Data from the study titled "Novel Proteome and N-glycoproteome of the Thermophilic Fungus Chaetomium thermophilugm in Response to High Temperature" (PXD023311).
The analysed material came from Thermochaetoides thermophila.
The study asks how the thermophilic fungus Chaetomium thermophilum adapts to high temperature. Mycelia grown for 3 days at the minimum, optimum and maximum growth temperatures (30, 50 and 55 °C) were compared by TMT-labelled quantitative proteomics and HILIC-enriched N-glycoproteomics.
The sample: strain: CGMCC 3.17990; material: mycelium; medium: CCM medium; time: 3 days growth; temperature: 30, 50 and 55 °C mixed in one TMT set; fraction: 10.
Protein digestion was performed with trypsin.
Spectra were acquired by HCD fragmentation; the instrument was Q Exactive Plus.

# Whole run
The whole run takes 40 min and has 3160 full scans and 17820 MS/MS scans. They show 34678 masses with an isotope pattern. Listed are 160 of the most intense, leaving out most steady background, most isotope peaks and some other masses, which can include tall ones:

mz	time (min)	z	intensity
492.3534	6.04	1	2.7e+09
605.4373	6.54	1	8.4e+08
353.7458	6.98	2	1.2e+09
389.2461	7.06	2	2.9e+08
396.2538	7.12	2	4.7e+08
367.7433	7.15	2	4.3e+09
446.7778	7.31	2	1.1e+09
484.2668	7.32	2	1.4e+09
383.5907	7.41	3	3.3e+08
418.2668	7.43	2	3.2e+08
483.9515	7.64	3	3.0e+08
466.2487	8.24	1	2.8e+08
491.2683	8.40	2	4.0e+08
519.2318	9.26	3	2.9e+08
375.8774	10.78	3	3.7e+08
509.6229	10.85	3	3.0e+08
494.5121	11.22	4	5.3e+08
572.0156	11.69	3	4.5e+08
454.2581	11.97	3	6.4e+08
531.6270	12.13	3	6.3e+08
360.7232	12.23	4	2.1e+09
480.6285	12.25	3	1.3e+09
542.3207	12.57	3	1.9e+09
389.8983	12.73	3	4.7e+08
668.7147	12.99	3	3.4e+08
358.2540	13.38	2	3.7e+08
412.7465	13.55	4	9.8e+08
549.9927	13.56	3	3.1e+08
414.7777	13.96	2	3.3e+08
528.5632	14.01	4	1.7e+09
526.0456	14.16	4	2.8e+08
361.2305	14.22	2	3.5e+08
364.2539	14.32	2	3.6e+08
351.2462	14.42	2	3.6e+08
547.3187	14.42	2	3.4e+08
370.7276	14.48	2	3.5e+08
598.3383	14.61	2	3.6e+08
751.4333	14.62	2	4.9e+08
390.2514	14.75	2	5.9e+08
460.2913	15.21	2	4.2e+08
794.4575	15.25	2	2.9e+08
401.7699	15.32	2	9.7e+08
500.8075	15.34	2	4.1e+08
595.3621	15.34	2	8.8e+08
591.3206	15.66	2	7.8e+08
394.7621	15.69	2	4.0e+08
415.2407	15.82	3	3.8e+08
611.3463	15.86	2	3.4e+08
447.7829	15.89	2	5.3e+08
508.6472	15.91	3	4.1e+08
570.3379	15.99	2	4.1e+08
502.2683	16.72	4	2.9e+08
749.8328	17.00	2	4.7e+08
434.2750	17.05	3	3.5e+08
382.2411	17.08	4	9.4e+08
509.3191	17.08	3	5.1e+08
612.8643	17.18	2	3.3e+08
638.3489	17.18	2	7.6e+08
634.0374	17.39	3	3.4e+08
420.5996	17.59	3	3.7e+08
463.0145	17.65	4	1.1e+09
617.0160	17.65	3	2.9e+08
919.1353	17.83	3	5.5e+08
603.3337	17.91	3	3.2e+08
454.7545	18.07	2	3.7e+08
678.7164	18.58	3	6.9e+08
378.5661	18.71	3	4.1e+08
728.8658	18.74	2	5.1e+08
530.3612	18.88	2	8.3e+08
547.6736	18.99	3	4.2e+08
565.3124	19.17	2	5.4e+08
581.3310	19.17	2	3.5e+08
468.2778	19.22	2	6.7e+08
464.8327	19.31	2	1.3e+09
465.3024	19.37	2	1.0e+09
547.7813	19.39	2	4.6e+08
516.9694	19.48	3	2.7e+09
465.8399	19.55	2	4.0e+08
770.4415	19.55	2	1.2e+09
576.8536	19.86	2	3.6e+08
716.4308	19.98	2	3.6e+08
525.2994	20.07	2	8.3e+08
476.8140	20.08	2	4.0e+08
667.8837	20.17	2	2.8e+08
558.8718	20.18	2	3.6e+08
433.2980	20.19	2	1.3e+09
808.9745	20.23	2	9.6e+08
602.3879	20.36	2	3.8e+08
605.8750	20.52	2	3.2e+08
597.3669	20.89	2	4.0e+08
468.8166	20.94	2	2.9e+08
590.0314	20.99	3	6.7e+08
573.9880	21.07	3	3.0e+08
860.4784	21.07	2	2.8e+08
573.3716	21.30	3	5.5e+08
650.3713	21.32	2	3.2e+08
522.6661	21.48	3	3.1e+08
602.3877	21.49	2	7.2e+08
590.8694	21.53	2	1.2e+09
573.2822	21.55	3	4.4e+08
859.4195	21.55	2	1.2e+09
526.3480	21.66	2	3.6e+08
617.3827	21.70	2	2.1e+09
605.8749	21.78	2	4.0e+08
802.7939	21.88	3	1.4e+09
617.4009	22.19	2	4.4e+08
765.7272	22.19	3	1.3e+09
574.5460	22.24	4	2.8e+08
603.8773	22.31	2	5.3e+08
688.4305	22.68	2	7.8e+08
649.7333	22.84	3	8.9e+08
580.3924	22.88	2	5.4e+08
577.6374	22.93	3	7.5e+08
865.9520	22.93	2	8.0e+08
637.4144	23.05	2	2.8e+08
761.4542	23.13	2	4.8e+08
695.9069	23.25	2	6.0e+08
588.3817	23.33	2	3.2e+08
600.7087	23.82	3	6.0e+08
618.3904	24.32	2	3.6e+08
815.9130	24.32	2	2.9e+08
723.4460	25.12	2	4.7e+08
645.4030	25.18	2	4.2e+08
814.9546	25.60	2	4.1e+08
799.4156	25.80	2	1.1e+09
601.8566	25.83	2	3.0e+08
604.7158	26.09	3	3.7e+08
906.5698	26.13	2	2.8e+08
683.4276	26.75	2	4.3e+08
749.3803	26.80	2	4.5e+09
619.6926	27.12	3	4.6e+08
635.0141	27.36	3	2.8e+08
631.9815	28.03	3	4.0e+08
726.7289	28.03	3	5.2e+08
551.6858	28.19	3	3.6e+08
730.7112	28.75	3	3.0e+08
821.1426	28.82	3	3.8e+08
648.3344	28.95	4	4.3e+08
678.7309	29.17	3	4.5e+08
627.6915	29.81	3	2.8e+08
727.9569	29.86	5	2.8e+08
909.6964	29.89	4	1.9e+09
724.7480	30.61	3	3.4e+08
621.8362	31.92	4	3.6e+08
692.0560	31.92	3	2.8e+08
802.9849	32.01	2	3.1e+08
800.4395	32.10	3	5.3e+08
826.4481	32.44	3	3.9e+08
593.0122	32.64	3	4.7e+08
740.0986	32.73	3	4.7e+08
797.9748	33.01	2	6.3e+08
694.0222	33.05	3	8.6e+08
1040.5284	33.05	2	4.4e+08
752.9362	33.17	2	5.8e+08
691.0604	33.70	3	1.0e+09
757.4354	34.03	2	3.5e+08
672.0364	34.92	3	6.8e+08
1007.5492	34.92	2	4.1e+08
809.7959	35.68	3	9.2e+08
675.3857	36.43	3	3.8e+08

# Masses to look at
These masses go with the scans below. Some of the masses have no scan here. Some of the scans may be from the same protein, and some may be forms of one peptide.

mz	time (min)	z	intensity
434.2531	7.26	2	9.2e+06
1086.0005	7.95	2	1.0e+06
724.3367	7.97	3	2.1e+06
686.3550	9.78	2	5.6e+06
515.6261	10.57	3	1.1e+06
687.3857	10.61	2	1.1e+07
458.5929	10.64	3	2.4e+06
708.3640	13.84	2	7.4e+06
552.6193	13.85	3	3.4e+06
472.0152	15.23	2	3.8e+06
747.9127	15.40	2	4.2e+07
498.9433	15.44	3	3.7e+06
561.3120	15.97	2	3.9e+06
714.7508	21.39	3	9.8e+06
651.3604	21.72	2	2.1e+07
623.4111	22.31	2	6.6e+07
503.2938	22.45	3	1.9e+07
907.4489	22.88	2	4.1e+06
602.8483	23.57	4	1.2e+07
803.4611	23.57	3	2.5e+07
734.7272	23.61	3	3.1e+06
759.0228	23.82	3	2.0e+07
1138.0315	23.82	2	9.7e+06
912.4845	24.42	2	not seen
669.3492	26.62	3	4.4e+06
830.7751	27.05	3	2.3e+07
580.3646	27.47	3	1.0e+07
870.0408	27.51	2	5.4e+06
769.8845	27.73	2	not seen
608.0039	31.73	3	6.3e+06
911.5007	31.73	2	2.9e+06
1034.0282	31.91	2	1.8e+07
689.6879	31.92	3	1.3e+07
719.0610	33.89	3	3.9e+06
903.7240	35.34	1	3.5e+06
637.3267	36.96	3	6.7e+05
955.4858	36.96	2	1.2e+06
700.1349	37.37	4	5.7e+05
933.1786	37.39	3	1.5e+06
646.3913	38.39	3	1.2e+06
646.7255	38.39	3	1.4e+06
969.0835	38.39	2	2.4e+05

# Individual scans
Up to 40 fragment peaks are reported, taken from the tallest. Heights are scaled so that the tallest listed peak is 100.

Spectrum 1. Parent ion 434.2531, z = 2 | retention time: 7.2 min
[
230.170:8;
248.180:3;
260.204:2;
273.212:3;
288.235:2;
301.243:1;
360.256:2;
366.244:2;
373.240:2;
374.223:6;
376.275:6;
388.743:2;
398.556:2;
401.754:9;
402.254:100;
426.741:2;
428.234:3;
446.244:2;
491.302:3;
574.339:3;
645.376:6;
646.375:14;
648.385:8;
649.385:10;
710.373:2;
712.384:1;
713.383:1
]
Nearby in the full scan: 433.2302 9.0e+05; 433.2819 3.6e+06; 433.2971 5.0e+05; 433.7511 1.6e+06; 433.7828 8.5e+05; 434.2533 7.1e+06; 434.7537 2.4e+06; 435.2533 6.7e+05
Assignment: no confident match

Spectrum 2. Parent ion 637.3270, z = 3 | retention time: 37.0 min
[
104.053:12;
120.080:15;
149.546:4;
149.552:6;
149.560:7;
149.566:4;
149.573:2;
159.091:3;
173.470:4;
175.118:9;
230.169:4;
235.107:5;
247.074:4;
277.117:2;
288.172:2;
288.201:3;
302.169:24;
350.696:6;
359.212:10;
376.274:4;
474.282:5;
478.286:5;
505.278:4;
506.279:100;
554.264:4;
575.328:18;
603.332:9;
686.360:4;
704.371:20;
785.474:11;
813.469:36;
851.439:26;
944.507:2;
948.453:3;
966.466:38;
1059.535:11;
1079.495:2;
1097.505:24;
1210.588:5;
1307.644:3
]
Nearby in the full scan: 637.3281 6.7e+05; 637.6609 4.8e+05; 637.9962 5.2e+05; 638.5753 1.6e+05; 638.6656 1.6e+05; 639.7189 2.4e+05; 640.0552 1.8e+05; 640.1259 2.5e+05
Assignment: (+229.16)-EFPPLMDFETWLR (confidence 99%)
Protein: NmrA-like domain-containing protein (CTHT_0019810, G0S363, Chaetomium thermophilum)
Peak identities:
immonium M 104.053
immonium F 120.080
immonium W 159.091
y1 175.118
intact tag 230.169
internal MD 247.074
internal FE 277.117
y2 288.201
b1 359.212
y3 474.282
a2 478.286
b2 506.279
internal PPLMD 554.264
y4 575.328
b3 603.332
y5-H2O 686.360
y5 704.371
a5 785.474
b5 813.469
y6 851.439
b6 944.507
y7-H2O 948.453
y7 966.466
b7 1059.535
y8-H2O 1079.495
y8 1097.505
y9 1210.588
y10 1307.644

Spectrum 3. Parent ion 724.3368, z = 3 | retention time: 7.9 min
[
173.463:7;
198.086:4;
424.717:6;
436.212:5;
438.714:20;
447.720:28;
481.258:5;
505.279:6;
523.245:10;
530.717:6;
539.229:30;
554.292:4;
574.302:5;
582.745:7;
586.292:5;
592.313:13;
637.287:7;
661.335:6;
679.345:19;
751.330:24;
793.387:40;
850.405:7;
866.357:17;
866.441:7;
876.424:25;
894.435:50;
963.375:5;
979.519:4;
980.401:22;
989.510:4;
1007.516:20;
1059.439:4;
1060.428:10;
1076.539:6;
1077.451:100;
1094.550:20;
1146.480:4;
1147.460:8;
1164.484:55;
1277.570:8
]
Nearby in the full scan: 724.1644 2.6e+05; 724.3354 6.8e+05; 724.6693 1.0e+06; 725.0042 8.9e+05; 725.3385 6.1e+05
Assignment: (+229.16)-STSSSNTLSPNDNNSSSSR (confidence 99%)
Protein: RING-type E3 ubiquitin transferase (CTHT_0029990, G0S8I3, Chaetomium thermophilum)
Peak identities:
y4 436.212
b3 505.279
y5 523.245
y10-NH3++ 530.717
y10++ 539.229
b4-H2O 574.302
y11++ 582.745
b4 592.313
y6 637.287
b5-H2O 661.335
b5 679.345
y7 751.330
b6 793.387
y8 866.357
a7 866.441
b7-H2O 876.424
b7 894.435
y9-NH3 963.375
a8 979.519
y9 980.401
b8-H2O 989.510
b8 1007.516
y10-H2O 1059.439
y10-NH3 1060.428
b9-H2O 1076.539
y10 1077.451
b9 1094.550
y11-H2O 1146.480
y11-NH3 1147.460
y11 1164.484
y12 1277.570

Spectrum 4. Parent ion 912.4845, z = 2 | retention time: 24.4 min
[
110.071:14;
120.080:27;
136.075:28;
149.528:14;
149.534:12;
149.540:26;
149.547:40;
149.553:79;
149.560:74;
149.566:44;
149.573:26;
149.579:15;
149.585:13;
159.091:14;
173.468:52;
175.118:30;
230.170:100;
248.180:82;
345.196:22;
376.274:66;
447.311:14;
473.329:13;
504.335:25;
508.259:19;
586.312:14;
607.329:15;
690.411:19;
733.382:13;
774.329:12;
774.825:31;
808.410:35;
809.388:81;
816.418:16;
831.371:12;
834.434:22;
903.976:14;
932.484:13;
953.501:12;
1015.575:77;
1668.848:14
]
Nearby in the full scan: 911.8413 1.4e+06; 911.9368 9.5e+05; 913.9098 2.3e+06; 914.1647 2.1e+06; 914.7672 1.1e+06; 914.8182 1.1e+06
Assignment: (+229.16)-DYVSDPVEWQK(+229.16) (confidence 85%)
Protein: Chloride channel protein (CTHT_0034700, G0S6F2, Chaetomium thermophilum)
Peak identities:
immonium Y 136.075
immonium W 159.091
intact tag 230.170
b1 345.196
y1 376.274
y2 504.335
b2 508.259
b3 607.329
y3 690.411
b5 809.388
y6 1015.575

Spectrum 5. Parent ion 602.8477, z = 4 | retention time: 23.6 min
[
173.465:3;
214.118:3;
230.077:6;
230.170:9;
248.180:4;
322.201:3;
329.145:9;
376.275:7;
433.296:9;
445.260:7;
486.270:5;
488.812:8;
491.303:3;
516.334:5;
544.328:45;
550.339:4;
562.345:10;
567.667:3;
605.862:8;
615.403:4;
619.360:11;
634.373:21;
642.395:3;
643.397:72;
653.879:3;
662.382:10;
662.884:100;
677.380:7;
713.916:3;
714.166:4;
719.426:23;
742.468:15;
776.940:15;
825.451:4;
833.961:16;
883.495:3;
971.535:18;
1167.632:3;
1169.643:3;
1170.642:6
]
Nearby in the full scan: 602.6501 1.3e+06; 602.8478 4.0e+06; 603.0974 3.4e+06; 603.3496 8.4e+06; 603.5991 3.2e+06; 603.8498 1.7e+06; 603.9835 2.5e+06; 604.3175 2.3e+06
Assignment: (+229.16)-GASVVVNDLGGSFK(+229.16)GEGK(+229.16) (confidence 99%)
Protein: Peroxisomal hydratase-dehydrogenase-epimerase (CTHT_0039010, G0S3V4, Chaetomium thermophilum)
Peak identities:
internal VN 214.118
internal ND 230.077
intact tag 230.170
internal VND 329.145
y1 376.275
y2 433.296
b3 445.260
y5++ 488.812
a4 516.334
b4 544.328
y7++ 605.862
a5 615.403
y4 619.360
y8++ 634.373
b5 643.397
y9-H2O++ 653.879
y9++ 662.884
y10++ 719.426
b6 742.468
y11++ 776.940
y12-NH3++ 825.451
y12++ 833.961
y13++ 883.495
b8 971.535

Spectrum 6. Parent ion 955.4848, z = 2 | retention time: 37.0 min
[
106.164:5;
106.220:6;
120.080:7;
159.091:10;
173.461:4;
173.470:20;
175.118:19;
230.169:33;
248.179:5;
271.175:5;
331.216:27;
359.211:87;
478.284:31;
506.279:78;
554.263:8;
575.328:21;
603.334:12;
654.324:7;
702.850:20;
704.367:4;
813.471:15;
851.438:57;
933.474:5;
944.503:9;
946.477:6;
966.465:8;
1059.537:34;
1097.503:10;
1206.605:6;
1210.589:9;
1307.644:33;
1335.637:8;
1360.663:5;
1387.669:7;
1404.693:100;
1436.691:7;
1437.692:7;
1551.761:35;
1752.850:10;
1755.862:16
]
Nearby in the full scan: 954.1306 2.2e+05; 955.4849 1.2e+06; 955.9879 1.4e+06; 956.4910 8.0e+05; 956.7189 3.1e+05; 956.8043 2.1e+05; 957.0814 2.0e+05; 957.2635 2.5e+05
The same neutral mass as scan 2, in a different charge state and at about the same time. Recurring here: that scan's y1, y4, y5, y6, y7, y8, y9 and y10.
Assignment: (+229.16)-EFPPLMDFETWLR (confidence 99%)
Protein: NmrA-like domain-containing protein (CTHT_0019810, G0S363, Chaetomium thermophilum)
Peak identities:
immonium F 120.080
immonium W 159.091
y1 175.118
intact tag 230.169
y2-NH3 271.175
a1 331.216
b1 359.211
a2 478.284
b2 506.279
internal PPLMD 554.263
y4 575.328
b3 603.334
y10++ 654.324
y11++ 702.850
y5 704.367
b5 813.471
y6 851.438
b6 944.503
precursor-H2O++ 946.477
y7 966.465
b7 1059.537
y8 1097.503
b8 1206.605
y9 1210.589
y10 1307.644
b9 1335.637
y11-NH3 1387.669
y11 1404.693
b10 1436.691
b10 iso1 1437.692
y12 1551.761

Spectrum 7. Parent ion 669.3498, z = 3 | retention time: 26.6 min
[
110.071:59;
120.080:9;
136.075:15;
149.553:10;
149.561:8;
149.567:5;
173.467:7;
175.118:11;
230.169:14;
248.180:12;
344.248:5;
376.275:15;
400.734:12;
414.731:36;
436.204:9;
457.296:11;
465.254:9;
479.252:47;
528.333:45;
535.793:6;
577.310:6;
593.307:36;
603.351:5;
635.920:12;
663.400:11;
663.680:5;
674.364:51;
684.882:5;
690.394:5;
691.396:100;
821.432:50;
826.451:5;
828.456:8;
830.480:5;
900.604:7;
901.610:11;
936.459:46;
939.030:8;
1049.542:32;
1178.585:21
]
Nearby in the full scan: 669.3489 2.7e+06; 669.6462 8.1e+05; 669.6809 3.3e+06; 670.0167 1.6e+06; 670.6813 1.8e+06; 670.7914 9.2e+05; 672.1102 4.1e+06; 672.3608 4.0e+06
Assignment: (+229.16)-NIAYHEIDFPSMIAR (confidence 99%)
Protein: Leucine carboxyl methyltransferase 1 (CTHT_0034300, G0S661, Chaetomium thermophilum)
Peak identities:
immonium H 110.071
immonium F 120.080
immonium Y 136.075
y1 175.118
intact tag 230.169
b5++ 414.731
b2 457.296
b6++ 479.252
b3 528.333
b7++ 535.793
y5 577.310
b8++ 593.307
a4 663.400
y6 674.364
b4 691.396
y7 821.432
b5 828.456
y8 936.459
y9 1049.542
y10 1178.585

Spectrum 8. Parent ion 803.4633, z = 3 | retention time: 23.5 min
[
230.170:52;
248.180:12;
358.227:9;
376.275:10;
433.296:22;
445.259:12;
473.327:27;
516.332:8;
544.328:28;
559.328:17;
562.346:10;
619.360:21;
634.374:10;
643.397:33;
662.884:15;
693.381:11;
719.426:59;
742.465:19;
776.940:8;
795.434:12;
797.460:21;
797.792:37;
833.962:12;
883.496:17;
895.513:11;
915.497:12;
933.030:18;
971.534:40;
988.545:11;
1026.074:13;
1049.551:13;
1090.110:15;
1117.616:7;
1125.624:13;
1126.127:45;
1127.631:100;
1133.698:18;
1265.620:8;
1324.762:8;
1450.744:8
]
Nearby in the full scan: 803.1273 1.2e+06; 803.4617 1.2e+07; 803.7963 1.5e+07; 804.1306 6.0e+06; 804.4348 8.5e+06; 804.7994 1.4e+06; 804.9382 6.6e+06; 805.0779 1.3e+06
The same neutral mass as scan 5, at another charge and at about the same time. Shared peaks include that scan's y2, y4, y8++, y9++, y10++, y11++, y12++ and y13++.
Assignment: (+229.16)-GASVVVNDLGGSFK(+229.16)GEGK(+229.16) (confidence 99%)
Protein: Peroxisomal hydratase-dehydrogenase-epimerase (CTHT_0039010, G0S3V4, Chaetomium thermophilum)
Peak identities:
intact tag 230.170
b2 358.227
y1 376.275
y2 433.296
b3 445.259
a4 516.332
b4 544.328
y4 619.360
y8++ 634.374
b5 643.397
y9++ 662.884
y10++ 719.426
b6 742.465
y11++ 776.940
precursor-H2O+++ 797.460
precursor-NH3+++ 797.792
y12++ 833.962
y13++ 883.496
b14++ 895.513
y14++ 933.030
b8 971.534
b16++ 988.545
y16++ 1026.074
y9 1324.762

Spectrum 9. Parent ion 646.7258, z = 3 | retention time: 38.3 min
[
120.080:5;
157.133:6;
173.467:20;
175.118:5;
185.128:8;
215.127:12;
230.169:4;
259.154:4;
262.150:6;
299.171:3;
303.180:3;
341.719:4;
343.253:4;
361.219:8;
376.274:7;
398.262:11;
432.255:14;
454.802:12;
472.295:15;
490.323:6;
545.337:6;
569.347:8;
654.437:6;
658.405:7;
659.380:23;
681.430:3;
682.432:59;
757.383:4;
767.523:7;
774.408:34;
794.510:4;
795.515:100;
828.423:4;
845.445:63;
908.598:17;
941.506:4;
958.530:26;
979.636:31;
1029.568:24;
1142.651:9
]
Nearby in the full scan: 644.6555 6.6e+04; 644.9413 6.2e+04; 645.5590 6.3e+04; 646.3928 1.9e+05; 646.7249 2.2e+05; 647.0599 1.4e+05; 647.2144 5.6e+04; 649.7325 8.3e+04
Assignment: (+229.16)-IEPLLLAIADNLAVSR as its M+1 isotope (confidence 99%)
Protein: Mediator of RNA polymerase II transcription subunit 5 (MED5, G0SGD2, Chaetomium thermophilum)
Peak identities:
internal LA-CO 157.133
y1 175.118
internal LA 185.128
intact tag 230.169
y2 262.150
internal NLA 299.171
b1 343.253
y3 361.219
y4 432.255
b2 472.295
y5 545.337
b3 569.347
a4 654.437
y6 659.380
b4 682.432
y7-NH3 757.383
a5 767.523
y7 774.408
b5 795.515
y8-NH3 828.423
y8 845.445
b6 908.598
y9-NH3 941.506
y9 958.530
b7 979.636
y10 1029.568
y11 1142.651

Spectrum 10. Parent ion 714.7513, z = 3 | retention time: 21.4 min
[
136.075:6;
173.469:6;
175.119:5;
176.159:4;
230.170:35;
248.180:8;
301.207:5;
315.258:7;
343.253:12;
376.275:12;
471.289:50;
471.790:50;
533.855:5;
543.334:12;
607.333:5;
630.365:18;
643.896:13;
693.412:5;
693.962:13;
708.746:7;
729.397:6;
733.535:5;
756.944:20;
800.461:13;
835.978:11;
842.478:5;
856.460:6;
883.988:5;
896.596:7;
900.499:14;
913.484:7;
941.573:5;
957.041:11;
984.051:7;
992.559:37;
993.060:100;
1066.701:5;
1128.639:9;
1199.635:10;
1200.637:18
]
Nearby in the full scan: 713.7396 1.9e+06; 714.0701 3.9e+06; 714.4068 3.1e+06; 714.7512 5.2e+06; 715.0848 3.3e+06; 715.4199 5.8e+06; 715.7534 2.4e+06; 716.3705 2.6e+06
Assignment: (+229.16)-LEASPEGYGLYK(+229.16)K(+229.16) (confidence 99%)
Protein: N-acetyltransferase-like protein (CTHT_0055410, G0SC02, Chaetomium thermophilum)
Peak identities:
immonium Y 136.075
intact tag 230.170
a1 315.258
b1 343.253
y1 376.275
y5++ 533.855
b3 543.334
b4 630.365
y7++ 643.896
precursor-H2O+++ 708.746
y2 733.535
y9++ 756.944
y10++ 800.461
y11++ 835.978
b6 856.460
b12++ 883.988
y3 896.596
y12++ 900.499
b7 913.484
y5 1066.701

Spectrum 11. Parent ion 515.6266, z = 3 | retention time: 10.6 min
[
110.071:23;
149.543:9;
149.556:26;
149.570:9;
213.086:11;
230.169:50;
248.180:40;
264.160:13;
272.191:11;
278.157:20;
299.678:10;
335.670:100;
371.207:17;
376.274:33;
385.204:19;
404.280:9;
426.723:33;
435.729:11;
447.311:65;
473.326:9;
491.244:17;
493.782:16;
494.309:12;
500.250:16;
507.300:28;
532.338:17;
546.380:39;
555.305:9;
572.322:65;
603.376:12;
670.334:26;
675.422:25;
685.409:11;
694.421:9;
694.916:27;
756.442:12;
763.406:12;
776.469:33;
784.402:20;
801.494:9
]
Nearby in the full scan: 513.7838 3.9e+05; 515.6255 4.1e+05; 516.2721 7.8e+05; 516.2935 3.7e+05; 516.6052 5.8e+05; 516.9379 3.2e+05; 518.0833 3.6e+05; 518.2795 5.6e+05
Assignment: (+229.16)-TSHDVTEVAK(+229.16) (confidence 99%)
Protein: Mediator of RNA polymerase II transcription subunit 5 (MED5, G0SGD2, Chaetomium thermophilum)
Peak identities:
immonium H 110.071
intact tag 230.169
b3++ 278.157
b4++ 335.670
y1 376.274
b5++ 385.204
b6-H2O++ 426.723
b6++ 435.729
y2 447.311
b7-H2O++ 491.244
b7++ 500.250
y3 546.380
b3 555.305
b4 670.334
y4 675.422
y5 776.469

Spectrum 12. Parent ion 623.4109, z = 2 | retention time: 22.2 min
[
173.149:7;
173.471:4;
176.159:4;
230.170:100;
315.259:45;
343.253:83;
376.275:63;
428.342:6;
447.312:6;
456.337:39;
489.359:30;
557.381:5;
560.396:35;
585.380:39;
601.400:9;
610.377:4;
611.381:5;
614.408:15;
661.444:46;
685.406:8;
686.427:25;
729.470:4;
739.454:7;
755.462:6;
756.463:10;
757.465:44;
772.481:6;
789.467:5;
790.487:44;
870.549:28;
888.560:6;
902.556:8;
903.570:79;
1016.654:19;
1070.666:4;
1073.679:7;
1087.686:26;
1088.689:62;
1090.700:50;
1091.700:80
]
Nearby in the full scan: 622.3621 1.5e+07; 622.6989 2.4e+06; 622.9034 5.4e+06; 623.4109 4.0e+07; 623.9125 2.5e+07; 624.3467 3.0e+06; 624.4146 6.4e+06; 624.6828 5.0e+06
Assignment: (+229.16)-IIETAIK(+229.16) (confidence 50%); alternatively (+229.16)-LLETAIK(+229.16) (confidence 50%)
Leucine and isoleucine cannot be told apart here.
Protein: Peroxisomal hydratase-dehydrogenase-epimerase (CTHT_0039010, G0S3V4, Chaetomium thermophilum)
Peak identities (top candidate):
intact tag 230.170
a1 315.259
b1 343.253
y1 376.275
a2 428.342
b2 456.337
y2 489.359
a3 557.381
y3 560.396
b3 585.380
precursor-H2O++ 614.408
y4 661.444
b4 686.427
a5 729.470
b5-H2O 739.454
b5 757.465
y5-H2O 772.481
y5 790.487
b6 870.549
y6 903.570

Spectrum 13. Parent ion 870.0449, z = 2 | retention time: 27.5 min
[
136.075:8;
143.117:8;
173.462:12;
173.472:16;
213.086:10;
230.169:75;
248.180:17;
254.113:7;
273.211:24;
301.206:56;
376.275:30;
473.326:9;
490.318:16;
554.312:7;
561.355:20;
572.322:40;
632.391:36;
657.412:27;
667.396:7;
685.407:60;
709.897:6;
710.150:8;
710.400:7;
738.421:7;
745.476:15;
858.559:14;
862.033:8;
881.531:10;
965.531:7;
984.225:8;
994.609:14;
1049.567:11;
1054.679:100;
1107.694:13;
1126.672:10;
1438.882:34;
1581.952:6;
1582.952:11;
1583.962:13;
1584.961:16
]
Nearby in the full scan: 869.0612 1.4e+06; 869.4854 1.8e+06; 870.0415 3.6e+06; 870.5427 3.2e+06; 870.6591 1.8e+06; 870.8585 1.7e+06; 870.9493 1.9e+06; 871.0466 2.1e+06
Assignment: (+229.16)-APSSIPVLIAANK(+229.16) (confidence 99%)
Protein: Signal recognition particle receptor subunit beta (CTHT_0022040, G0S401, Chaetomium thermophilum)
Peak identities:
intact tag 230.169
a1 273.211
b1 301.206
y1 376.275
y2 490.318
b4-H2O 554.312
y3 561.355
b4 572.322
y4 632.391
a5 657.412
b5-H2O 667.396
b5 685.407
y5 745.476
y6 858.559
b7 881.531
b8 994.609
y8 1054.679
b9 1107.694
y12 1438.882

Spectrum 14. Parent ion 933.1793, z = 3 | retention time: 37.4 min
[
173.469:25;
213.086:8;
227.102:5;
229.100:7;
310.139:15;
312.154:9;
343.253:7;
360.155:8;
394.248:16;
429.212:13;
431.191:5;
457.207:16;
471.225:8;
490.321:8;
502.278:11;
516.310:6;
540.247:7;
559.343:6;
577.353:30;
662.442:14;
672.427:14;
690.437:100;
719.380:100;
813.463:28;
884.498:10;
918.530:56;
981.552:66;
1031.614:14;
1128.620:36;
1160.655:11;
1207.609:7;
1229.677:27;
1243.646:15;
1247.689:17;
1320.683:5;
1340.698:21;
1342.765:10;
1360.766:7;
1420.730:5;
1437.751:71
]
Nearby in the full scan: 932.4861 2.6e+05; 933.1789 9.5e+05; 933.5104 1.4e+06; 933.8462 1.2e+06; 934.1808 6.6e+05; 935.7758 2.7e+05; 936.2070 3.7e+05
Assignment: (+229.16)-LFSIPMLESLPPDFPAPTLPVMR (confidence 99%)
Protein: Glutathione S-transferase kappa (CTHT_0002970, G0RZH4, Chaetomium thermophilum)
Peak identities:
internal PD 213.086
internal PM 229.100
internal PPD 310.139
b1 343.253
internal PDF 360.155
internal SIPM 429.212
internal DFPA 431.191
internal PPDF 457.207
internal PMLE 471.225
b2 490.321
y4 502.278
b3-H2O 559.343
b3 577.353
a4 662.442
b4-H2O 672.427
b4 690.437
y13++ 719.380
y7 813.463
y8 884.498
b6 918.530
y9 981.552
b7 1031.614
y10 1128.620
b8 1160.655
b9-H2O 1229.677
y11 1243.646
b9 1247.689
y12 1340.698
b10-H2O 1342.765
b10 1360.766
y13-NH3 1420.730
y13 1437.751

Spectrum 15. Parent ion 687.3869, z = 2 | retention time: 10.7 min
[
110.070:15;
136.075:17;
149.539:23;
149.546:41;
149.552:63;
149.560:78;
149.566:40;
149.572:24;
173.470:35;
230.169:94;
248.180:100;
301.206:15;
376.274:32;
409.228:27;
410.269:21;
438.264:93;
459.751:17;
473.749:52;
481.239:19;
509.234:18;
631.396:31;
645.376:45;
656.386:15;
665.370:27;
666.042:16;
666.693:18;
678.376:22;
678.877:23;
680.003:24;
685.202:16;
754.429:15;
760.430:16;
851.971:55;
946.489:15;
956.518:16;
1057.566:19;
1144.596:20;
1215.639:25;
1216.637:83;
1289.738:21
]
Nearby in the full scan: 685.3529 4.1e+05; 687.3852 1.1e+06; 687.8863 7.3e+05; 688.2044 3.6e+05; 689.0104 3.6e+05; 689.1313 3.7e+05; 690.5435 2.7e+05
Assignment: (+229.16)-STTTTNYK(+229.16) (confidence 90%)
Protein: Mitochondrial genome maintenance protein MGM101 (CTHT_0044670, G0S960, Chaetomium thermophilum)
Peak identities:
immonium Y 136.075
intact tag 230.169
y1 376.274
precursor-H2O++ 678.376
precursor-NH3++ 678.877
y4 754.429
y6 956.518
y7 1057.566

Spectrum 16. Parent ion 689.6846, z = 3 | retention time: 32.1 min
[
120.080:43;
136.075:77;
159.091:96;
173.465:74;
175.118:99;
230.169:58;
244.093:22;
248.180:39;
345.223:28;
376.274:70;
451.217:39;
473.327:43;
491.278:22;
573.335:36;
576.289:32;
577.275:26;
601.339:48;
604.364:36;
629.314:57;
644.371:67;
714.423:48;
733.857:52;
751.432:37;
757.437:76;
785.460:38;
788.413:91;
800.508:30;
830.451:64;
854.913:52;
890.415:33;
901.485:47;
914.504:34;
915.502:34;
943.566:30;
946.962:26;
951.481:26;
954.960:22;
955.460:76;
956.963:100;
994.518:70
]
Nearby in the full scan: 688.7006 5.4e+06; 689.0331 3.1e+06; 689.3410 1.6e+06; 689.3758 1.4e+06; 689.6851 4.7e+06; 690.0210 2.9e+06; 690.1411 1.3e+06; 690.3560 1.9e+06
Assignment: (+229.16)-ILDC(+57.02)GYGSAAWAIDVAR (confidence 99%)
Protein: S-adenosyl-L-methionine-dependent methyltransferase (CTHT_0029470, G0S859, Chaetomium thermophilum)
Peak identities:
immonium Y 136.075
immonium W 159.091
y1 175.118
intact tag 230.169
y3 345.223
y5 573.335
y6 644.371
b5 788.413
y7 830.451
y8 901.485
b6 951.481

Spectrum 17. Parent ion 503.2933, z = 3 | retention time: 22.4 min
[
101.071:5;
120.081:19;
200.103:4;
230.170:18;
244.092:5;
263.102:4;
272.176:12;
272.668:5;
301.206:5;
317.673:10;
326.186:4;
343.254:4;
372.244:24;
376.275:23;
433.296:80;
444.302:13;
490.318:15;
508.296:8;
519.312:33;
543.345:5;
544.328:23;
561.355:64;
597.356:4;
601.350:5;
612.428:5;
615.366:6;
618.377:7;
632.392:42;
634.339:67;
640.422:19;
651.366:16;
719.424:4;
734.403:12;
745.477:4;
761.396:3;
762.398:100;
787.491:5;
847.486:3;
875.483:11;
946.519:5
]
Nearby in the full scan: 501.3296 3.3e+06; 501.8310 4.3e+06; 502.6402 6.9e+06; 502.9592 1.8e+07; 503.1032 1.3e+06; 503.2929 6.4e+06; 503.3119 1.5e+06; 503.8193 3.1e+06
Assignment: (+229.16)-AAFDQLAQGK(+229.16) as its M+1 isotope (confidence 99%)
Protein: Alkaline phosphatase (CTHT_0027060, G0S6W0, Chaetomium thermophilum)
Peak identities:
immonium Q 101.071
immonium F 120.081
internal AQ 200.103
intact tag 230.170
internal DQ 244.092
internal FD 263.102
y3-NH3++ 272.668
b1 301.206
b2 372.244
y1 376.275
y2 433.296
b3 519.312
y3-H2O 543.345
y3-NH3 544.328
y3 561.355
y4-NH3 615.366
y4 632.392
b4 634.339
a5 734.403
y5 745.477
b5 762.398
a6 847.486
b6 875.483
b7 946.519

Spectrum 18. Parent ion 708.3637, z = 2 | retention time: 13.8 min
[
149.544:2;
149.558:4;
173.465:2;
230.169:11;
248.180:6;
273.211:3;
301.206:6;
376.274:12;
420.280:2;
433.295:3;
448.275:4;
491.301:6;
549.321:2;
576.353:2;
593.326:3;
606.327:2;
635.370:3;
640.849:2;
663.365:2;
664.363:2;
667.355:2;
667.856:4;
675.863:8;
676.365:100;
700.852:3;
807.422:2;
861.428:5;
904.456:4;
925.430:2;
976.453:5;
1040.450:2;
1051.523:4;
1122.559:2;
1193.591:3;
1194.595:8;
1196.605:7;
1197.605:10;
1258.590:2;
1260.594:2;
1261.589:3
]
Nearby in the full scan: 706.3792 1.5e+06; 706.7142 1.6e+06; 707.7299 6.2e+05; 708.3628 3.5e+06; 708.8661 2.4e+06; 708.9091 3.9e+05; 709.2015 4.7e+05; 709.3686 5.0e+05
Assignment: (+229.16)-AFTNM(+15.99)DDK(+229.16) (confidence 99%)
Protein: Peroxisomal hydratase-dehydrogenase-epimerase (CTHT_0039010, G0S3V4, Chaetomium thermophilum)
Peak identities:
intact tag 230.169
a1 273.211
b1 301.206
y1 376.274
a2 420.280
b2 448.275
y2 491.301
b3 549.321
y3 606.327
a4 635.370
b4 663.365
precursor-CH4SO++ 676.365
b6-CH4SO 861.428
y6-CH4SO 904.456
b6 925.430
b7-CH4SO 976.453
b7 1040.450
y7-CH4SO 1051.523

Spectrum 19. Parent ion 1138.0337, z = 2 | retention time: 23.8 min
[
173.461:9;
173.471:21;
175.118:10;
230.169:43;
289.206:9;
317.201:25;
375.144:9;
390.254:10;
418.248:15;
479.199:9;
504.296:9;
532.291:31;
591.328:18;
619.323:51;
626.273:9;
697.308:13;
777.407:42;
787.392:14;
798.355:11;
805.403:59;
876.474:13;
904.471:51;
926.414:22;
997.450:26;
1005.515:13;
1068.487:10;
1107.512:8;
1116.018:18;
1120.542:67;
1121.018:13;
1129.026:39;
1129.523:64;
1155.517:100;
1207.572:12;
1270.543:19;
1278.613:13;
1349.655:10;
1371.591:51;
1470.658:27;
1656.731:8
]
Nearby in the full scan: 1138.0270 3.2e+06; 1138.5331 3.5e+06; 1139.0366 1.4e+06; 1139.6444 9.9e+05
Assignment: (+229.16)-STNSWVTDSAAGATAFSC(+57.02)GR (confidence 99%)
Protein: Alkaline phosphatase (CTHT_0027060, G0S6W0, Chaetomium thermophilum)
Peak identities:
y1 175.118
intact tag 230.169
a1 289.206
b1 317.201
y3-NH3 375.144
a2 390.254
b2 418.248
y4 479.199
a3 504.296
b3 532.291
a4 591.328
b4 619.323
y5 626.273
y6 697.308
a5 777.407
b5-H2O 787.392
y7 798.355
b5 805.403
a6 876.474
b6 904.471
y9 926.414
y10 997.450
b7 1005.515
y11 1068.487
b8 1120.542
precursor-H2O++ 1129.026
precursor-NH3++ 1129.523
y12 1155.517
b9 1207.572
y13 1270.543
b10 1278.613
b11 1349.655
y14 1371.591
y15 1470.658
y16 1656.731

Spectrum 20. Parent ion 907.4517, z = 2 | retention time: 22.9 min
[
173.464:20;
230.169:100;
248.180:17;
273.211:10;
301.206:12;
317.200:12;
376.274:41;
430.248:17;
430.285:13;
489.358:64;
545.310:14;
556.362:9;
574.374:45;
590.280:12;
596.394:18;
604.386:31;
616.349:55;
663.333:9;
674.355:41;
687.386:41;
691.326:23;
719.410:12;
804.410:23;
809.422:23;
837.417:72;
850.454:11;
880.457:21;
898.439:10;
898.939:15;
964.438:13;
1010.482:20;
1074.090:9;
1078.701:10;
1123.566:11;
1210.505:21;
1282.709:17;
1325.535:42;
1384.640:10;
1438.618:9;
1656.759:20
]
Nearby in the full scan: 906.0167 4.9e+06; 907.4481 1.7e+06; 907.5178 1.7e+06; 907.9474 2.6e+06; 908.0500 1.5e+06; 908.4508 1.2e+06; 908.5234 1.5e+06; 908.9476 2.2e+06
Assignment: (+229.16)-AEC(+57.02)TIC(+57.02)MDDLK(+229.16) (confidence 90%)
Protein: RING-type E3 ubiquitin transferase (CTHT_0029990, G0S8I3, Chaetomium thermophilum)
Peak identities:
intact tag 230.169
a1 273.211
b1 301.206
y1 376.274
b2 430.248
y2 489.358
b3 590.280
y3 604.386
a4 663.333
b4 691.326
y4 719.410
b5 804.410
y5 850.454
precursor-H2O++ 898.439
precursor-NH3++ 898.939
b6 964.438
y6 1010.482
y7 1123.566
b8 1210.505
b9 1325.535
y9 1384.640
b10 1438.618

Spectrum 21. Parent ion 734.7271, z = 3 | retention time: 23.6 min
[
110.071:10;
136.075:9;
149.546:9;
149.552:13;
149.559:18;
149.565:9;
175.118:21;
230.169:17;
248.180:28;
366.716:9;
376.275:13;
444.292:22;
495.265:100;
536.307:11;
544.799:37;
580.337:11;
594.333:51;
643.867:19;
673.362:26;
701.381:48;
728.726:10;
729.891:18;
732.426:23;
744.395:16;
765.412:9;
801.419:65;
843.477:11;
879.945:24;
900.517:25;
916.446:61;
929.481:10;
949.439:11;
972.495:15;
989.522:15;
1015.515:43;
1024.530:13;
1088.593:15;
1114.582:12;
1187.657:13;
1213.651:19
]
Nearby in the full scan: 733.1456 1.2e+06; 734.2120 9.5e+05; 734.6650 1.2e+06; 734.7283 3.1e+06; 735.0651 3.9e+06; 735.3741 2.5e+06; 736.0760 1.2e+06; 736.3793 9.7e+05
Assignment: (+229.16)-DRPYLDVVVDGAGGDVVAR (confidence 99%)
Protein: Enoyl reductase (ER) domain-containing protein (CTHT_0039050, G0S3V8, Chaetomium thermophilum)
Peak identities:
immonium Y 136.075
y1 175.118
intact tag 230.169
y4 444.292
b6++ 495.265
b7++ 544.799
b3-H2O 580.337
b8++ 594.333
b9++ 643.867
y7 673.362
b10++ 701.381
precursor-H2O+++ 728.726
b11++ 729.891
y8 744.395
b12++ 765.412
y9 801.419
b15++ 879.945
y10 916.446
b16++ 929.481
b6-NH3 972.495
b6 989.522
y11 1015.515
b7 1088.593
y12 1114.582
b8 1187.657
y13 1213.651

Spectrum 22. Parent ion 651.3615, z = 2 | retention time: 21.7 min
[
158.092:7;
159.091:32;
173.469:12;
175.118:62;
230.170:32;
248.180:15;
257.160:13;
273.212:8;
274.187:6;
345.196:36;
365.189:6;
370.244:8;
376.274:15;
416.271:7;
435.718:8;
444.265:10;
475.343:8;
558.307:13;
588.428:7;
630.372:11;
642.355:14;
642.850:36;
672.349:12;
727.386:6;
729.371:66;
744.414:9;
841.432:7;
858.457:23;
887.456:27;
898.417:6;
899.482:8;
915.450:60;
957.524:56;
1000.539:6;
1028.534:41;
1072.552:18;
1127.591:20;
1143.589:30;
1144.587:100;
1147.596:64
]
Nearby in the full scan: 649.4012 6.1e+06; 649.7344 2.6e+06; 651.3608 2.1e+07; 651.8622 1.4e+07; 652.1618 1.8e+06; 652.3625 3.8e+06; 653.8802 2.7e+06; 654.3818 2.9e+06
Assignment: (+229.16)-DVNNGWLVR (confidence 99%)
Protein: Cytochrome b (CTHT_m000390, G1DJA4, Chaetomium thermophilum)
Peak identities:
y1-NH3 158.092
immonium W 159.091
y1 175.118
intact tag 230.170
y2-NH3 257.160
y2 274.187
b1 345.196
y3-NH3 370.244
a2 416.271
b2 444.265
b3 558.307
y5 630.372
precursor-H2O++ 642.355
precursor-NH3++ 642.850
b4 672.349
y6-NH3 727.386
b5 729.371
y6 744.414
y7-NH3 841.432
y7 858.457
a6 887.456
b6-NH3 898.417
b6 915.450
y8 957.524
a7 1000.539
b7 1028.534

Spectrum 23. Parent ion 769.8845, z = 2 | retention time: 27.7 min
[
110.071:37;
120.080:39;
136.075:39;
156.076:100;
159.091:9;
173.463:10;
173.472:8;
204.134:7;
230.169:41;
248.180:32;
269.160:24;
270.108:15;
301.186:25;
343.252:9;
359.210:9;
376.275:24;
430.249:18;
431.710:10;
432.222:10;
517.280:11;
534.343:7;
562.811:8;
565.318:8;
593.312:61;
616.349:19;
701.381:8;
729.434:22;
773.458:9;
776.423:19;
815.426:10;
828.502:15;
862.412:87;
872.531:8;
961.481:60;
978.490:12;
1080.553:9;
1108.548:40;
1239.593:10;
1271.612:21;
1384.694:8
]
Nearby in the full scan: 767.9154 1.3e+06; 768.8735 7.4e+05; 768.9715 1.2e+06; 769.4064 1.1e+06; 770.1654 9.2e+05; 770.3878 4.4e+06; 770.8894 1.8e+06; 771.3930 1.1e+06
Assignment: not identified

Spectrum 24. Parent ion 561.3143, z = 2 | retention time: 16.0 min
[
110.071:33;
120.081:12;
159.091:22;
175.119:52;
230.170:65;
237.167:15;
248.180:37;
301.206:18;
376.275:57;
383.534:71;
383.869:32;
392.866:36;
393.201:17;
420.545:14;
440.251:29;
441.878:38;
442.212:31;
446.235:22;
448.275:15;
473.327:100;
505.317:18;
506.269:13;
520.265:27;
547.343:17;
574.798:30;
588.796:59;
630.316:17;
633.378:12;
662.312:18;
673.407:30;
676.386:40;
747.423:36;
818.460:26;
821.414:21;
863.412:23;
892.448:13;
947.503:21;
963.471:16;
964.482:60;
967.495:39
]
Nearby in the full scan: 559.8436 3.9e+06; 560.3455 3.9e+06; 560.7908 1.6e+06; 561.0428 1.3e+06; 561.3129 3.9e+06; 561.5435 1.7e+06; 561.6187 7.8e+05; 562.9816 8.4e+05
Assignment: (+229.16)-AFVEAAER (confidence 90%)
Protein: Mitochondrial thiamine pyrophosphate carrier 1 (CTHT_0005150, G0RY25, Chaetomium thermophilum)
Peak identities:
immonium F 120.081
y1 175.119
intact tag 230.170
b1 301.206
y4 446.235
b2 448.275
b3 547.343
b4 676.386
b5 747.423
b6 818.460
y7 821.414
b7 947.503

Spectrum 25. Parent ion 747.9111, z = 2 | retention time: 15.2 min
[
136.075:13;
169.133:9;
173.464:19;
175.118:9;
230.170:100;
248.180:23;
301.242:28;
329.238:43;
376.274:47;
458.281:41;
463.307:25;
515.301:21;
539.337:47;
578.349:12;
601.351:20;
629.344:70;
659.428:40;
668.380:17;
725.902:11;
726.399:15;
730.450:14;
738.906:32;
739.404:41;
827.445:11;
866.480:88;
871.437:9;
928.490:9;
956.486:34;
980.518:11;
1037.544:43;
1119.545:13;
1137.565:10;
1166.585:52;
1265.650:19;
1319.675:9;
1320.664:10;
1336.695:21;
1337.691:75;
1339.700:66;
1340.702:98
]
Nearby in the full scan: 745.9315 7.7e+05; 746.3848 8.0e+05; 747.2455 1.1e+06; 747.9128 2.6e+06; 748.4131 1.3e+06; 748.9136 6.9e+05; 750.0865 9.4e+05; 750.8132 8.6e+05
Assignment: (+229.16)-VEGNPTEYK(+229.16) (confidence 99%)
Protein: Peroxisomal hydratase-dehydrogenase-epimerase (CTHT_0039010, G0S3V4, Chaetomium thermophilum)
Peak identities:
immonium Y 136.075
intact tag 230.170
a1 301.242
b1 329.238
y1 376.274
b2 458.281
b3 515.301
y2 539.337
a4 601.351
b4 629.344
y3 668.380
b5 726.399
precursor-H2O++ 738.906
precursor-NH3++ 739.404
b6 827.445
y5 866.480
a7 928.490
b7 956.486
y6 980.518
y7 1037.544
b8 1119.545
y8 1166.585

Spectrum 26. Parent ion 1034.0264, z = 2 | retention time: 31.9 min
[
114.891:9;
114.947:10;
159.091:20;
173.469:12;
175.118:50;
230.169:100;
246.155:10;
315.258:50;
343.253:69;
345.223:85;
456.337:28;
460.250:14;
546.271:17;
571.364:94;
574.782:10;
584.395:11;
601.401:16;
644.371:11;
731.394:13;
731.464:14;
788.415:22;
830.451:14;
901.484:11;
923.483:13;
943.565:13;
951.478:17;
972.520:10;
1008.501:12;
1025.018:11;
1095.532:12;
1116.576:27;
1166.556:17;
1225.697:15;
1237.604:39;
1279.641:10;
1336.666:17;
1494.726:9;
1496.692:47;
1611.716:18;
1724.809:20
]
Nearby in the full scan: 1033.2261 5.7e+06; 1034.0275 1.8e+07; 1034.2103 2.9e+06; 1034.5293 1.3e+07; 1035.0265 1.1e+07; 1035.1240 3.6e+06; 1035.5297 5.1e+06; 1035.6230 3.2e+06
The same neutral mass as scan 16, at another charge and at about the same time. The peaks in common include that scan's b5, b6, y1, y3, y6, y7 and y8.
Assignment: (+229.16)-ILDC(+57.02)GYGSAAWAIDVAR (confidence 99%)
Protein: S-adenosyl-L-methionine-dependent methyltransferase (CTHT_0029470, G0S859, Chaetomium thermophilum)
Peak identities:
immonium W 159.091
y1 175.118
intact tag 230.169
y2 246.155
a1 315.258
b1 343.253
y3 345.223
b2 456.337
y4 460.250
b3 571.364
y6 644.371
b4 731.394
b5 788.415
y7 830.451
y8 901.484
a6 923.483
b6 951.478
y9 972.520
b7 1008.501
precursor-H2O++ 1025.018
b8 1095.532
y11 1116.576
b10 1237.604
y12 1279.641
y13 1336.666
b12 1494.726
y14 1496.692
y15 1611.716
y16 1724.809

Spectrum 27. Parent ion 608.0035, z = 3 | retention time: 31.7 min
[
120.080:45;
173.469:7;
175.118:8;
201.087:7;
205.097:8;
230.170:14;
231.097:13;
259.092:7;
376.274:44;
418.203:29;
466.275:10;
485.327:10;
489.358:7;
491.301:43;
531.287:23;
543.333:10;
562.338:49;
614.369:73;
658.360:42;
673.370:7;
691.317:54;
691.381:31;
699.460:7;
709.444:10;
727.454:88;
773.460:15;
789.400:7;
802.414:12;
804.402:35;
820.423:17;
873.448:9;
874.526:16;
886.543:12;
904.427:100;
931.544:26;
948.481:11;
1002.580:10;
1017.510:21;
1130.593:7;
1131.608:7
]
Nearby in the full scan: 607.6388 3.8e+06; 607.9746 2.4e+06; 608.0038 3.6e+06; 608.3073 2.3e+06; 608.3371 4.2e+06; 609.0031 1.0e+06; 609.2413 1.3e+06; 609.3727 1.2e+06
Assignment: (+229.16)-ALAEIFGAEEADK(+229.16) (confidence 99%)
Protein: Glutathione S-transferase kappa (CTHT_0002970, G0RZH4, Chaetomium thermophilum)
Peak identities:
immonium F 120.080
internal AE 201.087
internal FG 205.097
intact tag 230.170
internal EE-CO 231.097
internal EE 259.092
y1 376.274
b3 485.327
y2 491.301
y3 562.338
b4 614.369
y4-H2O 673.370
y4 691.381
a5 699.460
b5-H2O 709.444
b5 727.454
y5-H2O 802.414
y5 820.423
y6-H2O 873.448
b6 874.526
b7 931.544
y7 948.481
b8 1002.580
Another precursor seems to contribute: (+229.16)-ELADMDILC(+57.02)IGGER/3 at m/z 607.64, with y1 175.118, y4 418.203, y5 531.287, b3 543.333, b4 658.360, y6 691.317, b5 789.400, y7 804.402, b6 904.427, b7 1017.510, b8 1130.593

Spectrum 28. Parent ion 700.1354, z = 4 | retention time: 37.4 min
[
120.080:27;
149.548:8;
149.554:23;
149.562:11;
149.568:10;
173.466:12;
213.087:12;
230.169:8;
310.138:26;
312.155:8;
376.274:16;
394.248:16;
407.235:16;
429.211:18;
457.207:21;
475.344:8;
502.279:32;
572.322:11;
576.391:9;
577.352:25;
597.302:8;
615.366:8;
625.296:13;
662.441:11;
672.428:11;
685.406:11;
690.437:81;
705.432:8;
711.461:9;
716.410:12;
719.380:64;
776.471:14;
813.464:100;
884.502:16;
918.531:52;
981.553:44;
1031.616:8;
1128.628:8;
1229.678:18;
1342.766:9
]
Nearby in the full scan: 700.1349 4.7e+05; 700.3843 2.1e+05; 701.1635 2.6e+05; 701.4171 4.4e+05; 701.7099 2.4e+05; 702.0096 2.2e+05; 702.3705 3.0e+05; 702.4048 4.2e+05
Same neutral mass as scan 14, at another charge and at about the same time. Shared peaks include scan 14's b6, b7, y4, y7, y8, y9, y10 and y13++.
Assignment: (+229.16)-LFSIPMLESLPPDFPAPTLPVMR (confidence 99%)
Protein: Glutathione S-transferase kappa (CTHT_0002970, G0RZH4, Chaetomium thermophilum)
Peak identities:
immonium F 120.080
internal PD 213.087
intact tag 230.169
internal PPD 310.138
y7++ 407.235
internal PPDF 457.207
y4 502.279
b3 577.352
y5 615.366
internal PPDFPA 625.296
a4 662.441
b4-H2O 672.428
b4 690.437
y6 716.410
y13++ 719.380
y7 813.464
y8 884.502
b6 918.531
y9 981.553
b7 1031.616
y10 1128.628
b9-H2O 1229.678
b10-H2O 1342.766

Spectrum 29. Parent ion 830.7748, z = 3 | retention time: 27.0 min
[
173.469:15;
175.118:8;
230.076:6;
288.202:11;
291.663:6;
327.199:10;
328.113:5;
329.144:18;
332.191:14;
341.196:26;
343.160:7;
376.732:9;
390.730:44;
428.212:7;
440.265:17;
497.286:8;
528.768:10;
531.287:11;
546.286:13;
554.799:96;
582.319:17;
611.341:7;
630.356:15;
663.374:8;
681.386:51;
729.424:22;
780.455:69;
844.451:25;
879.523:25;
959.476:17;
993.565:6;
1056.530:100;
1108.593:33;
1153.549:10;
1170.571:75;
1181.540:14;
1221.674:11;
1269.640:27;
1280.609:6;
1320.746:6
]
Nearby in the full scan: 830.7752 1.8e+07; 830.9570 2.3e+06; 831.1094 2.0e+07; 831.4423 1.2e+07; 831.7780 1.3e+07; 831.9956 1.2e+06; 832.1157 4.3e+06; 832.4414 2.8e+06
Assignment: (+229.16)-HGASVVVNDLVNPDDVVNEIR (confidence 99%)
Protein: Peroxisomal hydratase-dehydrogenase-epimerase (CTHT_0039010, G0S3V4, Chaetomium thermophilum)
Peak identities:
y1 175.118
internal ND 230.076
y2 288.202
b4++ 291.663
internal LVN 327.199
internal PDD 328.113
internal VND 329.144
b5-H2O++ 332.191
b5++ 341.196
internal NDL 343.160
b6++ 390.730
internal VVND 428.212
b7++ 440.265
b8++ 497.286
y9++ 528.768
y4 531.287
b9-NH3++ 546.286
b9++ 554.799
b4 582.319
b10++ 611.341
y5 630.356
b5-H2O 663.374
b5 681.386
y6 729.424
b6 780.455
y7 844.451
b7 879.523
y8 959.476
b8 993.565
y9 1056.530
b9 1108.593
y10-NH3 1153.549
y10 1170.571
b10 1221.674
y11 1269.640
b11 1320.746

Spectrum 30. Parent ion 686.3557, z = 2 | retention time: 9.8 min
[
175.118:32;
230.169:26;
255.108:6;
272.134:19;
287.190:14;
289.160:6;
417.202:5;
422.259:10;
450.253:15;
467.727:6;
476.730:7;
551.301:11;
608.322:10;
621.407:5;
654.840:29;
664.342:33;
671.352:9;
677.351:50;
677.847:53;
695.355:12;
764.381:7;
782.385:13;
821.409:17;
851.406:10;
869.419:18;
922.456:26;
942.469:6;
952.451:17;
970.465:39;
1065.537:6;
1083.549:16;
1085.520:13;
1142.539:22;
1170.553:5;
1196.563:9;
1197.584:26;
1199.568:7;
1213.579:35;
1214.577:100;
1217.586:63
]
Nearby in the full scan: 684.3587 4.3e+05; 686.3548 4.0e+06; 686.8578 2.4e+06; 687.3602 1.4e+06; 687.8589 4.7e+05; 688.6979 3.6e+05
Assignment: (+229.16)-GYTGSSSTINR (confidence 99%)
Protein: t-SNARE coiled-coil homology domain-containing protein (CTHT_0013500, G0S1G3, Chaetomium thermophilum)
Peak identities:
y1 175.118
intact tag 230.169
y2-NH3 272.134
b1 287.190
y2 289.160
a2 422.259
b2 450.253
b3 551.301
b4 608.322
y6 677.351
precursor-NH3++ 677.847
b5 695.355
y7 764.381
b6 782.385
y8 821.409
b7-H2O 851.406
b7 869.419
y9 922.456
a8 942.469
b8-H2O 952.451
b8 970.465
b9-H2O 1065.537
b9 1083.549
y10 1085.520
b10 1197.584

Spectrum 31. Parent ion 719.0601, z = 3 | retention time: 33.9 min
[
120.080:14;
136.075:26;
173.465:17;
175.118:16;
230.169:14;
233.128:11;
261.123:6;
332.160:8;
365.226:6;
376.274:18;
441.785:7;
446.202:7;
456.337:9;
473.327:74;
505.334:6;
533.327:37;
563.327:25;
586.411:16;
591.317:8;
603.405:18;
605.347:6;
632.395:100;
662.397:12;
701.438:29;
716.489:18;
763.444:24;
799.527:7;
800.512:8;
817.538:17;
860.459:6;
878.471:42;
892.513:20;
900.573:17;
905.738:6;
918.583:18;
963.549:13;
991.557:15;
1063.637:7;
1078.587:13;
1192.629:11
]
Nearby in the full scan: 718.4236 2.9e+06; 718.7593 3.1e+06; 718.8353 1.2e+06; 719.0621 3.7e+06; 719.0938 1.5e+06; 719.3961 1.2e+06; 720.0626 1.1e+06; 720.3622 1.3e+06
Assignment: (+229.16)-FGVVPYANSLDTVGFLAR (confidence 99%)
Protein: Glutamyl-tRNA(Gln) amidotransferase subunit A, mitochondrial (CTHT_0013200, G0S1D4, Chaetomium thermophilum)
Peak identities:
immonium F 120.080
immonium Y 136.075
y1 175.118
intact tag 230.169
internal PY-CO 233.128
internal PY 261.123
internal PYA 332.160
internal PYAN 446.202
a3 505.334
b3 533.327
y5 563.327
b4 632.395
y6 662.397
y7 763.444
y8-H2O 860.459
y8 878.471
b6 892.513
b7 963.549
y9 991.557
y10 1078.587
y11 1192.629

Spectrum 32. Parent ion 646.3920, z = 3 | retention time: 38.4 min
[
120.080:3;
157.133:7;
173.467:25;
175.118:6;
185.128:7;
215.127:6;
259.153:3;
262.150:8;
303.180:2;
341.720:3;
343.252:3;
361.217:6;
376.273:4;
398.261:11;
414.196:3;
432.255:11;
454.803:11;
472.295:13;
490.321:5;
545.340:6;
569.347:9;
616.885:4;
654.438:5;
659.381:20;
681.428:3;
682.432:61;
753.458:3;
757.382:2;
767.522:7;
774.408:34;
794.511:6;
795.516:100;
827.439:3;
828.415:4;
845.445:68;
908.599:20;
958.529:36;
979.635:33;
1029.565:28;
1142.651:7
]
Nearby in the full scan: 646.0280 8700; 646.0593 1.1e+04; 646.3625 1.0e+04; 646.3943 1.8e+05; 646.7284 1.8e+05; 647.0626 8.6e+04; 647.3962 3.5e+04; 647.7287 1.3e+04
Assignment: (+229.16)-IEPLLLAIADNLAVSR (confidence 99%)
Protein: Mediator of RNA polymerase II transcription subunit 5 (MED5, G0SGD2, Chaetomium thermophilum)
Peak identities:
internal LA-CO 157.133
y1 175.118
internal LA 185.128
y2 262.150
b1 343.252
y3 361.217
internal IADN 414.196
y4 432.255
b2 472.295
y5 545.340
b3 569.347
a4 654.438
y6 659.381
b4 682.432
y7-NH3 757.382
a5 767.522
y7 774.408
b5 795.516
y8-H2O 827.439
y8-NH3 828.415
y8 845.445
b6 908.599
y9 958.529
b7 979.635
y10 1029.565
y11 1142.651

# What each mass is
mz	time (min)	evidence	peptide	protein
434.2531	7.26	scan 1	no label	-
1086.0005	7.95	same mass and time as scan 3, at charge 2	(+229.16)-STSSSNTLSPNDNNSSSSR	RING-type E3 ubiquitin transferase (G0S8I3)
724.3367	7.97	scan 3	(+229.16)-STSSSNTLSPNDNNSSSSR	RING-type E3 ubiquitin transferase (G0S8I3)
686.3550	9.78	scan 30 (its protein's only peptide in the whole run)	(+229.16)-GYTGSSSTINR	t-SNARE coiled-coil homology domain-containing protein (G0S1G3) (rests on one peptide)
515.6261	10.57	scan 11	(+229.16)-TSHDVTEVAK(+229.16)	MED5
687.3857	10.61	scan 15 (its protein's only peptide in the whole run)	(+229.16)-STTTTNYK(+229.16)	Mitochondrial genome maintenance protein MGM101 (G0S960) (rests on one peptide)
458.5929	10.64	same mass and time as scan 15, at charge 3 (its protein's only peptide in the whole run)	(+229.16)-STTTTNYK(+229.16)	Mitochondrial genome maintenance protein MGM101 (G0S960) (rests on one peptide)
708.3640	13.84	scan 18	(+229.16)-AFTNM(+15.99)DDK(+229.16)	Peroxisomal hydratase-dehydrogenase-epimerase (G0S3V4)
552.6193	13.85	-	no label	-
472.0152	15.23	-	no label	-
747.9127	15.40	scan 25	(+229.16)-VEGNPTEYK(+229.16)	Peroxisomal hydratase-dehydrogenase-epimerase (G0S3V4)
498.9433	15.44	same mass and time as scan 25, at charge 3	(+229.16)-VEGNPTEYK(+229.16)	Peroxisomal hydratase-dehydrogenase-epimerase (G0S3V4)
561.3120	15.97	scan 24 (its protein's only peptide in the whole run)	(+229.16)-AFVEAAER	Mitochondrial thiamine pyrophosphate carrier 1 (G0RY25) (rests on one peptide)
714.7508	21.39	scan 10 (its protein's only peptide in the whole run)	(+229.16)-LEASPEGYGLYK(+229.16)K(+229.16)	N-acetyltransferase-like protein (G0SC02) (rests on one peptide)
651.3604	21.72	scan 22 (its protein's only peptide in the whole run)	(+229.16)-DVNNGWLVR	Cytochrome b (G1DJA4) (rests on one peptide)
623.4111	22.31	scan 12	(+229.16)-IIETAIK(+229.16) (I or L uncertain)	Peroxisomal hydratase-dehydrogenase-epimerase (G0S3V4)
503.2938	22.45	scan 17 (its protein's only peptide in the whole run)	(+229.16)-AAFDQLAQGK(+229.16) as its M+1 isotope	Alkaline phosphatase (G0S6W0) (rests on one peptide)
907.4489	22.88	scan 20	(+229.16)-AEC(+57.02)TIC(+57.02)MDDLK(+229.16)	RING-type E3 ubiquitin transferase (G0S8I3)
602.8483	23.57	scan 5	(+229.16)-GASVVVNDLGGSFK(+229.16)GEGK(+229.16)	Peroxisomal hydratase-dehydrogenase-epimerase (G0S3V4)
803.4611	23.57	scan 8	(+229.16)-GASVVVNDLGGSFK(+229.16)GEGK(+229.16)	Peroxisomal hydratase-dehydrogenase-epimerase (G0S3V4)
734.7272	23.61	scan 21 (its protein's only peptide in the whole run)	(+229.16)-DRPYLDVVVDGAGGDVVAR	Enoyl reductase (ER) domain-containing protein (G0S3V8) (rests on one peptide)
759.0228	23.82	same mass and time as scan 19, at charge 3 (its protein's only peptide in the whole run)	(+229.16)-STNSWVTDSAAGATAFSC(+57.02)GR	Alkaline phosphatase (G0S6W0) (rests on one peptide)
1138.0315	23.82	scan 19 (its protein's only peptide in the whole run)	(+229.16)-STNSWVTDSAAGATAFSC(+57.02)GR	Alkaline phosphatase (G0S6W0) (rests on one peptide)
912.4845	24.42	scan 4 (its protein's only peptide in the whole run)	(+229.16)-DYVSDPVEWQK(+229.16)	Chloride channel protein (G0S6F2) (rests on one peptide)
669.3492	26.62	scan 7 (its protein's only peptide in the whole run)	(+229.16)-NIAYHEIDFPSMIAR	Leucine carboxyl methyltransferase 1 (G0S661) (rests on one peptide)
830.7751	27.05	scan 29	(+229.16)-HGASVVVNDLVNPDDVVNEIR	Peroxisomal hydratase-dehydrogenase-epimerase (G0S3V4)
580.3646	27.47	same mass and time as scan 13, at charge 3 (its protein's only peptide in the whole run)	(+229.16)-APSSIPVLIAANK(+229.16)	Signal recognition particle receptor subunit beta (G0S401) (rests on one peptide)
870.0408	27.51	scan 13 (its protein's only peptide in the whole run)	(+229.16)-APSSIPVLIAANK(+229.16)	Signal recognition particle receptor subunit beta (G0S401) (rests on one peptide)
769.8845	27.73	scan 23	no label	-
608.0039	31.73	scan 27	(+229.16)-ALAEIFGAEEADK(+229.16)	Glutathione S-transferase kappa (G0RZH4)
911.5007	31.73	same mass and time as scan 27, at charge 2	(+229.16)-ALAEIFGAEEADK(+229.16)	Glutathione S-transferase kappa (G0RZH4)
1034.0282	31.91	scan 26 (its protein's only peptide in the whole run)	(+229.16)-ILDC(+57.02)GYGSAAWAIDVAR	S-adenosyl-L-methionine-dependent methyltransferase (G0S859) (rests on one peptide)
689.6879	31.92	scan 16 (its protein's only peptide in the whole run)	(+229.16)-ILDC(+57.02)GYGSAAWAIDVAR	S-adenosyl-L-methionine-dependent methyltransferase (G0S859) (rests on one peptide)
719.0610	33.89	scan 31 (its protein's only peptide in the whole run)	(+229.16)-FGVVPYANSLDTVGFLAR	Glutamyl-tRNA(Gln) amidotransferase subunit A, mitochondrial (G0S1D4) (rests on one peptide)
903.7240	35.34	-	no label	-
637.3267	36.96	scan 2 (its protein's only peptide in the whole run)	(+229.16)-EFPPLMDFETWLR	NmrA-like domain-containing protein (G0S363) (rests on one peptide)
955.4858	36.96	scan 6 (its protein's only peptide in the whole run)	(+229.16)-EFPPLMDFETWLR	NmrA-like domain-containing protein (G0S363) (rests on one peptide)
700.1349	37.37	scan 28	(+229.16)-LFSIPMLESLPPDFPAPTLPVMR	Glutathione S-transferase kappa (G0RZH4)
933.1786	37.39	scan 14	(+229.16)-LFSIPMLESLPPDFPAPTLPVMR	Glutathione S-transferase kappa (G0RZH4)
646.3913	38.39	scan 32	(+229.16)-IEPLLLAIADNLAVSR	MED5
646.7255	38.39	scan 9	(+229.16)-IEPLLLAIADNLAVSR as its M+1 isotope	MED5
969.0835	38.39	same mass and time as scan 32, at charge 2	(+229.16)-IEPLLLAIADNLAVSR	MED5

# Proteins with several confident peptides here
- Scans 3 and 20: 2 peptides of RING-type E3 ubiquitin transferase (CTHT_0029990, G0S8I3, Chaetomium thermophilum). These scans cover residues 414-424 and 494-512 of its 637 residues.
- Scans 5, 8, 12, 18, 25 and 29: 5 peptides of Peroxisomal hydratase-dehydrogenase-epimerase (CTHT_0039010, G0S3V4, Chaetomium thermophilum). These scans cover residues 32-49, 81-87, 336-356, 400-407 and 618-626 of its 892 residues.
- Scans 9, 11 and 32: 2 peptides of Mediator of RNA polymerase II transcription subunit 5 (MED5, G0SGD2, Chaetomium thermophilum). These scans cover residues 167-176 and 763-778 of its 1099 residues.
- Scans 14, 27 and 28: 2 peptides of Glutathione S-transferase kappa (CTHT_0002970, G0RZH4, Chaetomium thermophilum). These scans cover residues 74-96 and 141-153 of its 224 residues.
- Scans 17 and 19: 2 peptides of Alkaline phosphatase (CTHT_0027060, G0S6W0, Chaetomium thermophilum). These scans cover residues 733-752 and 832-841 of its 1143 residues.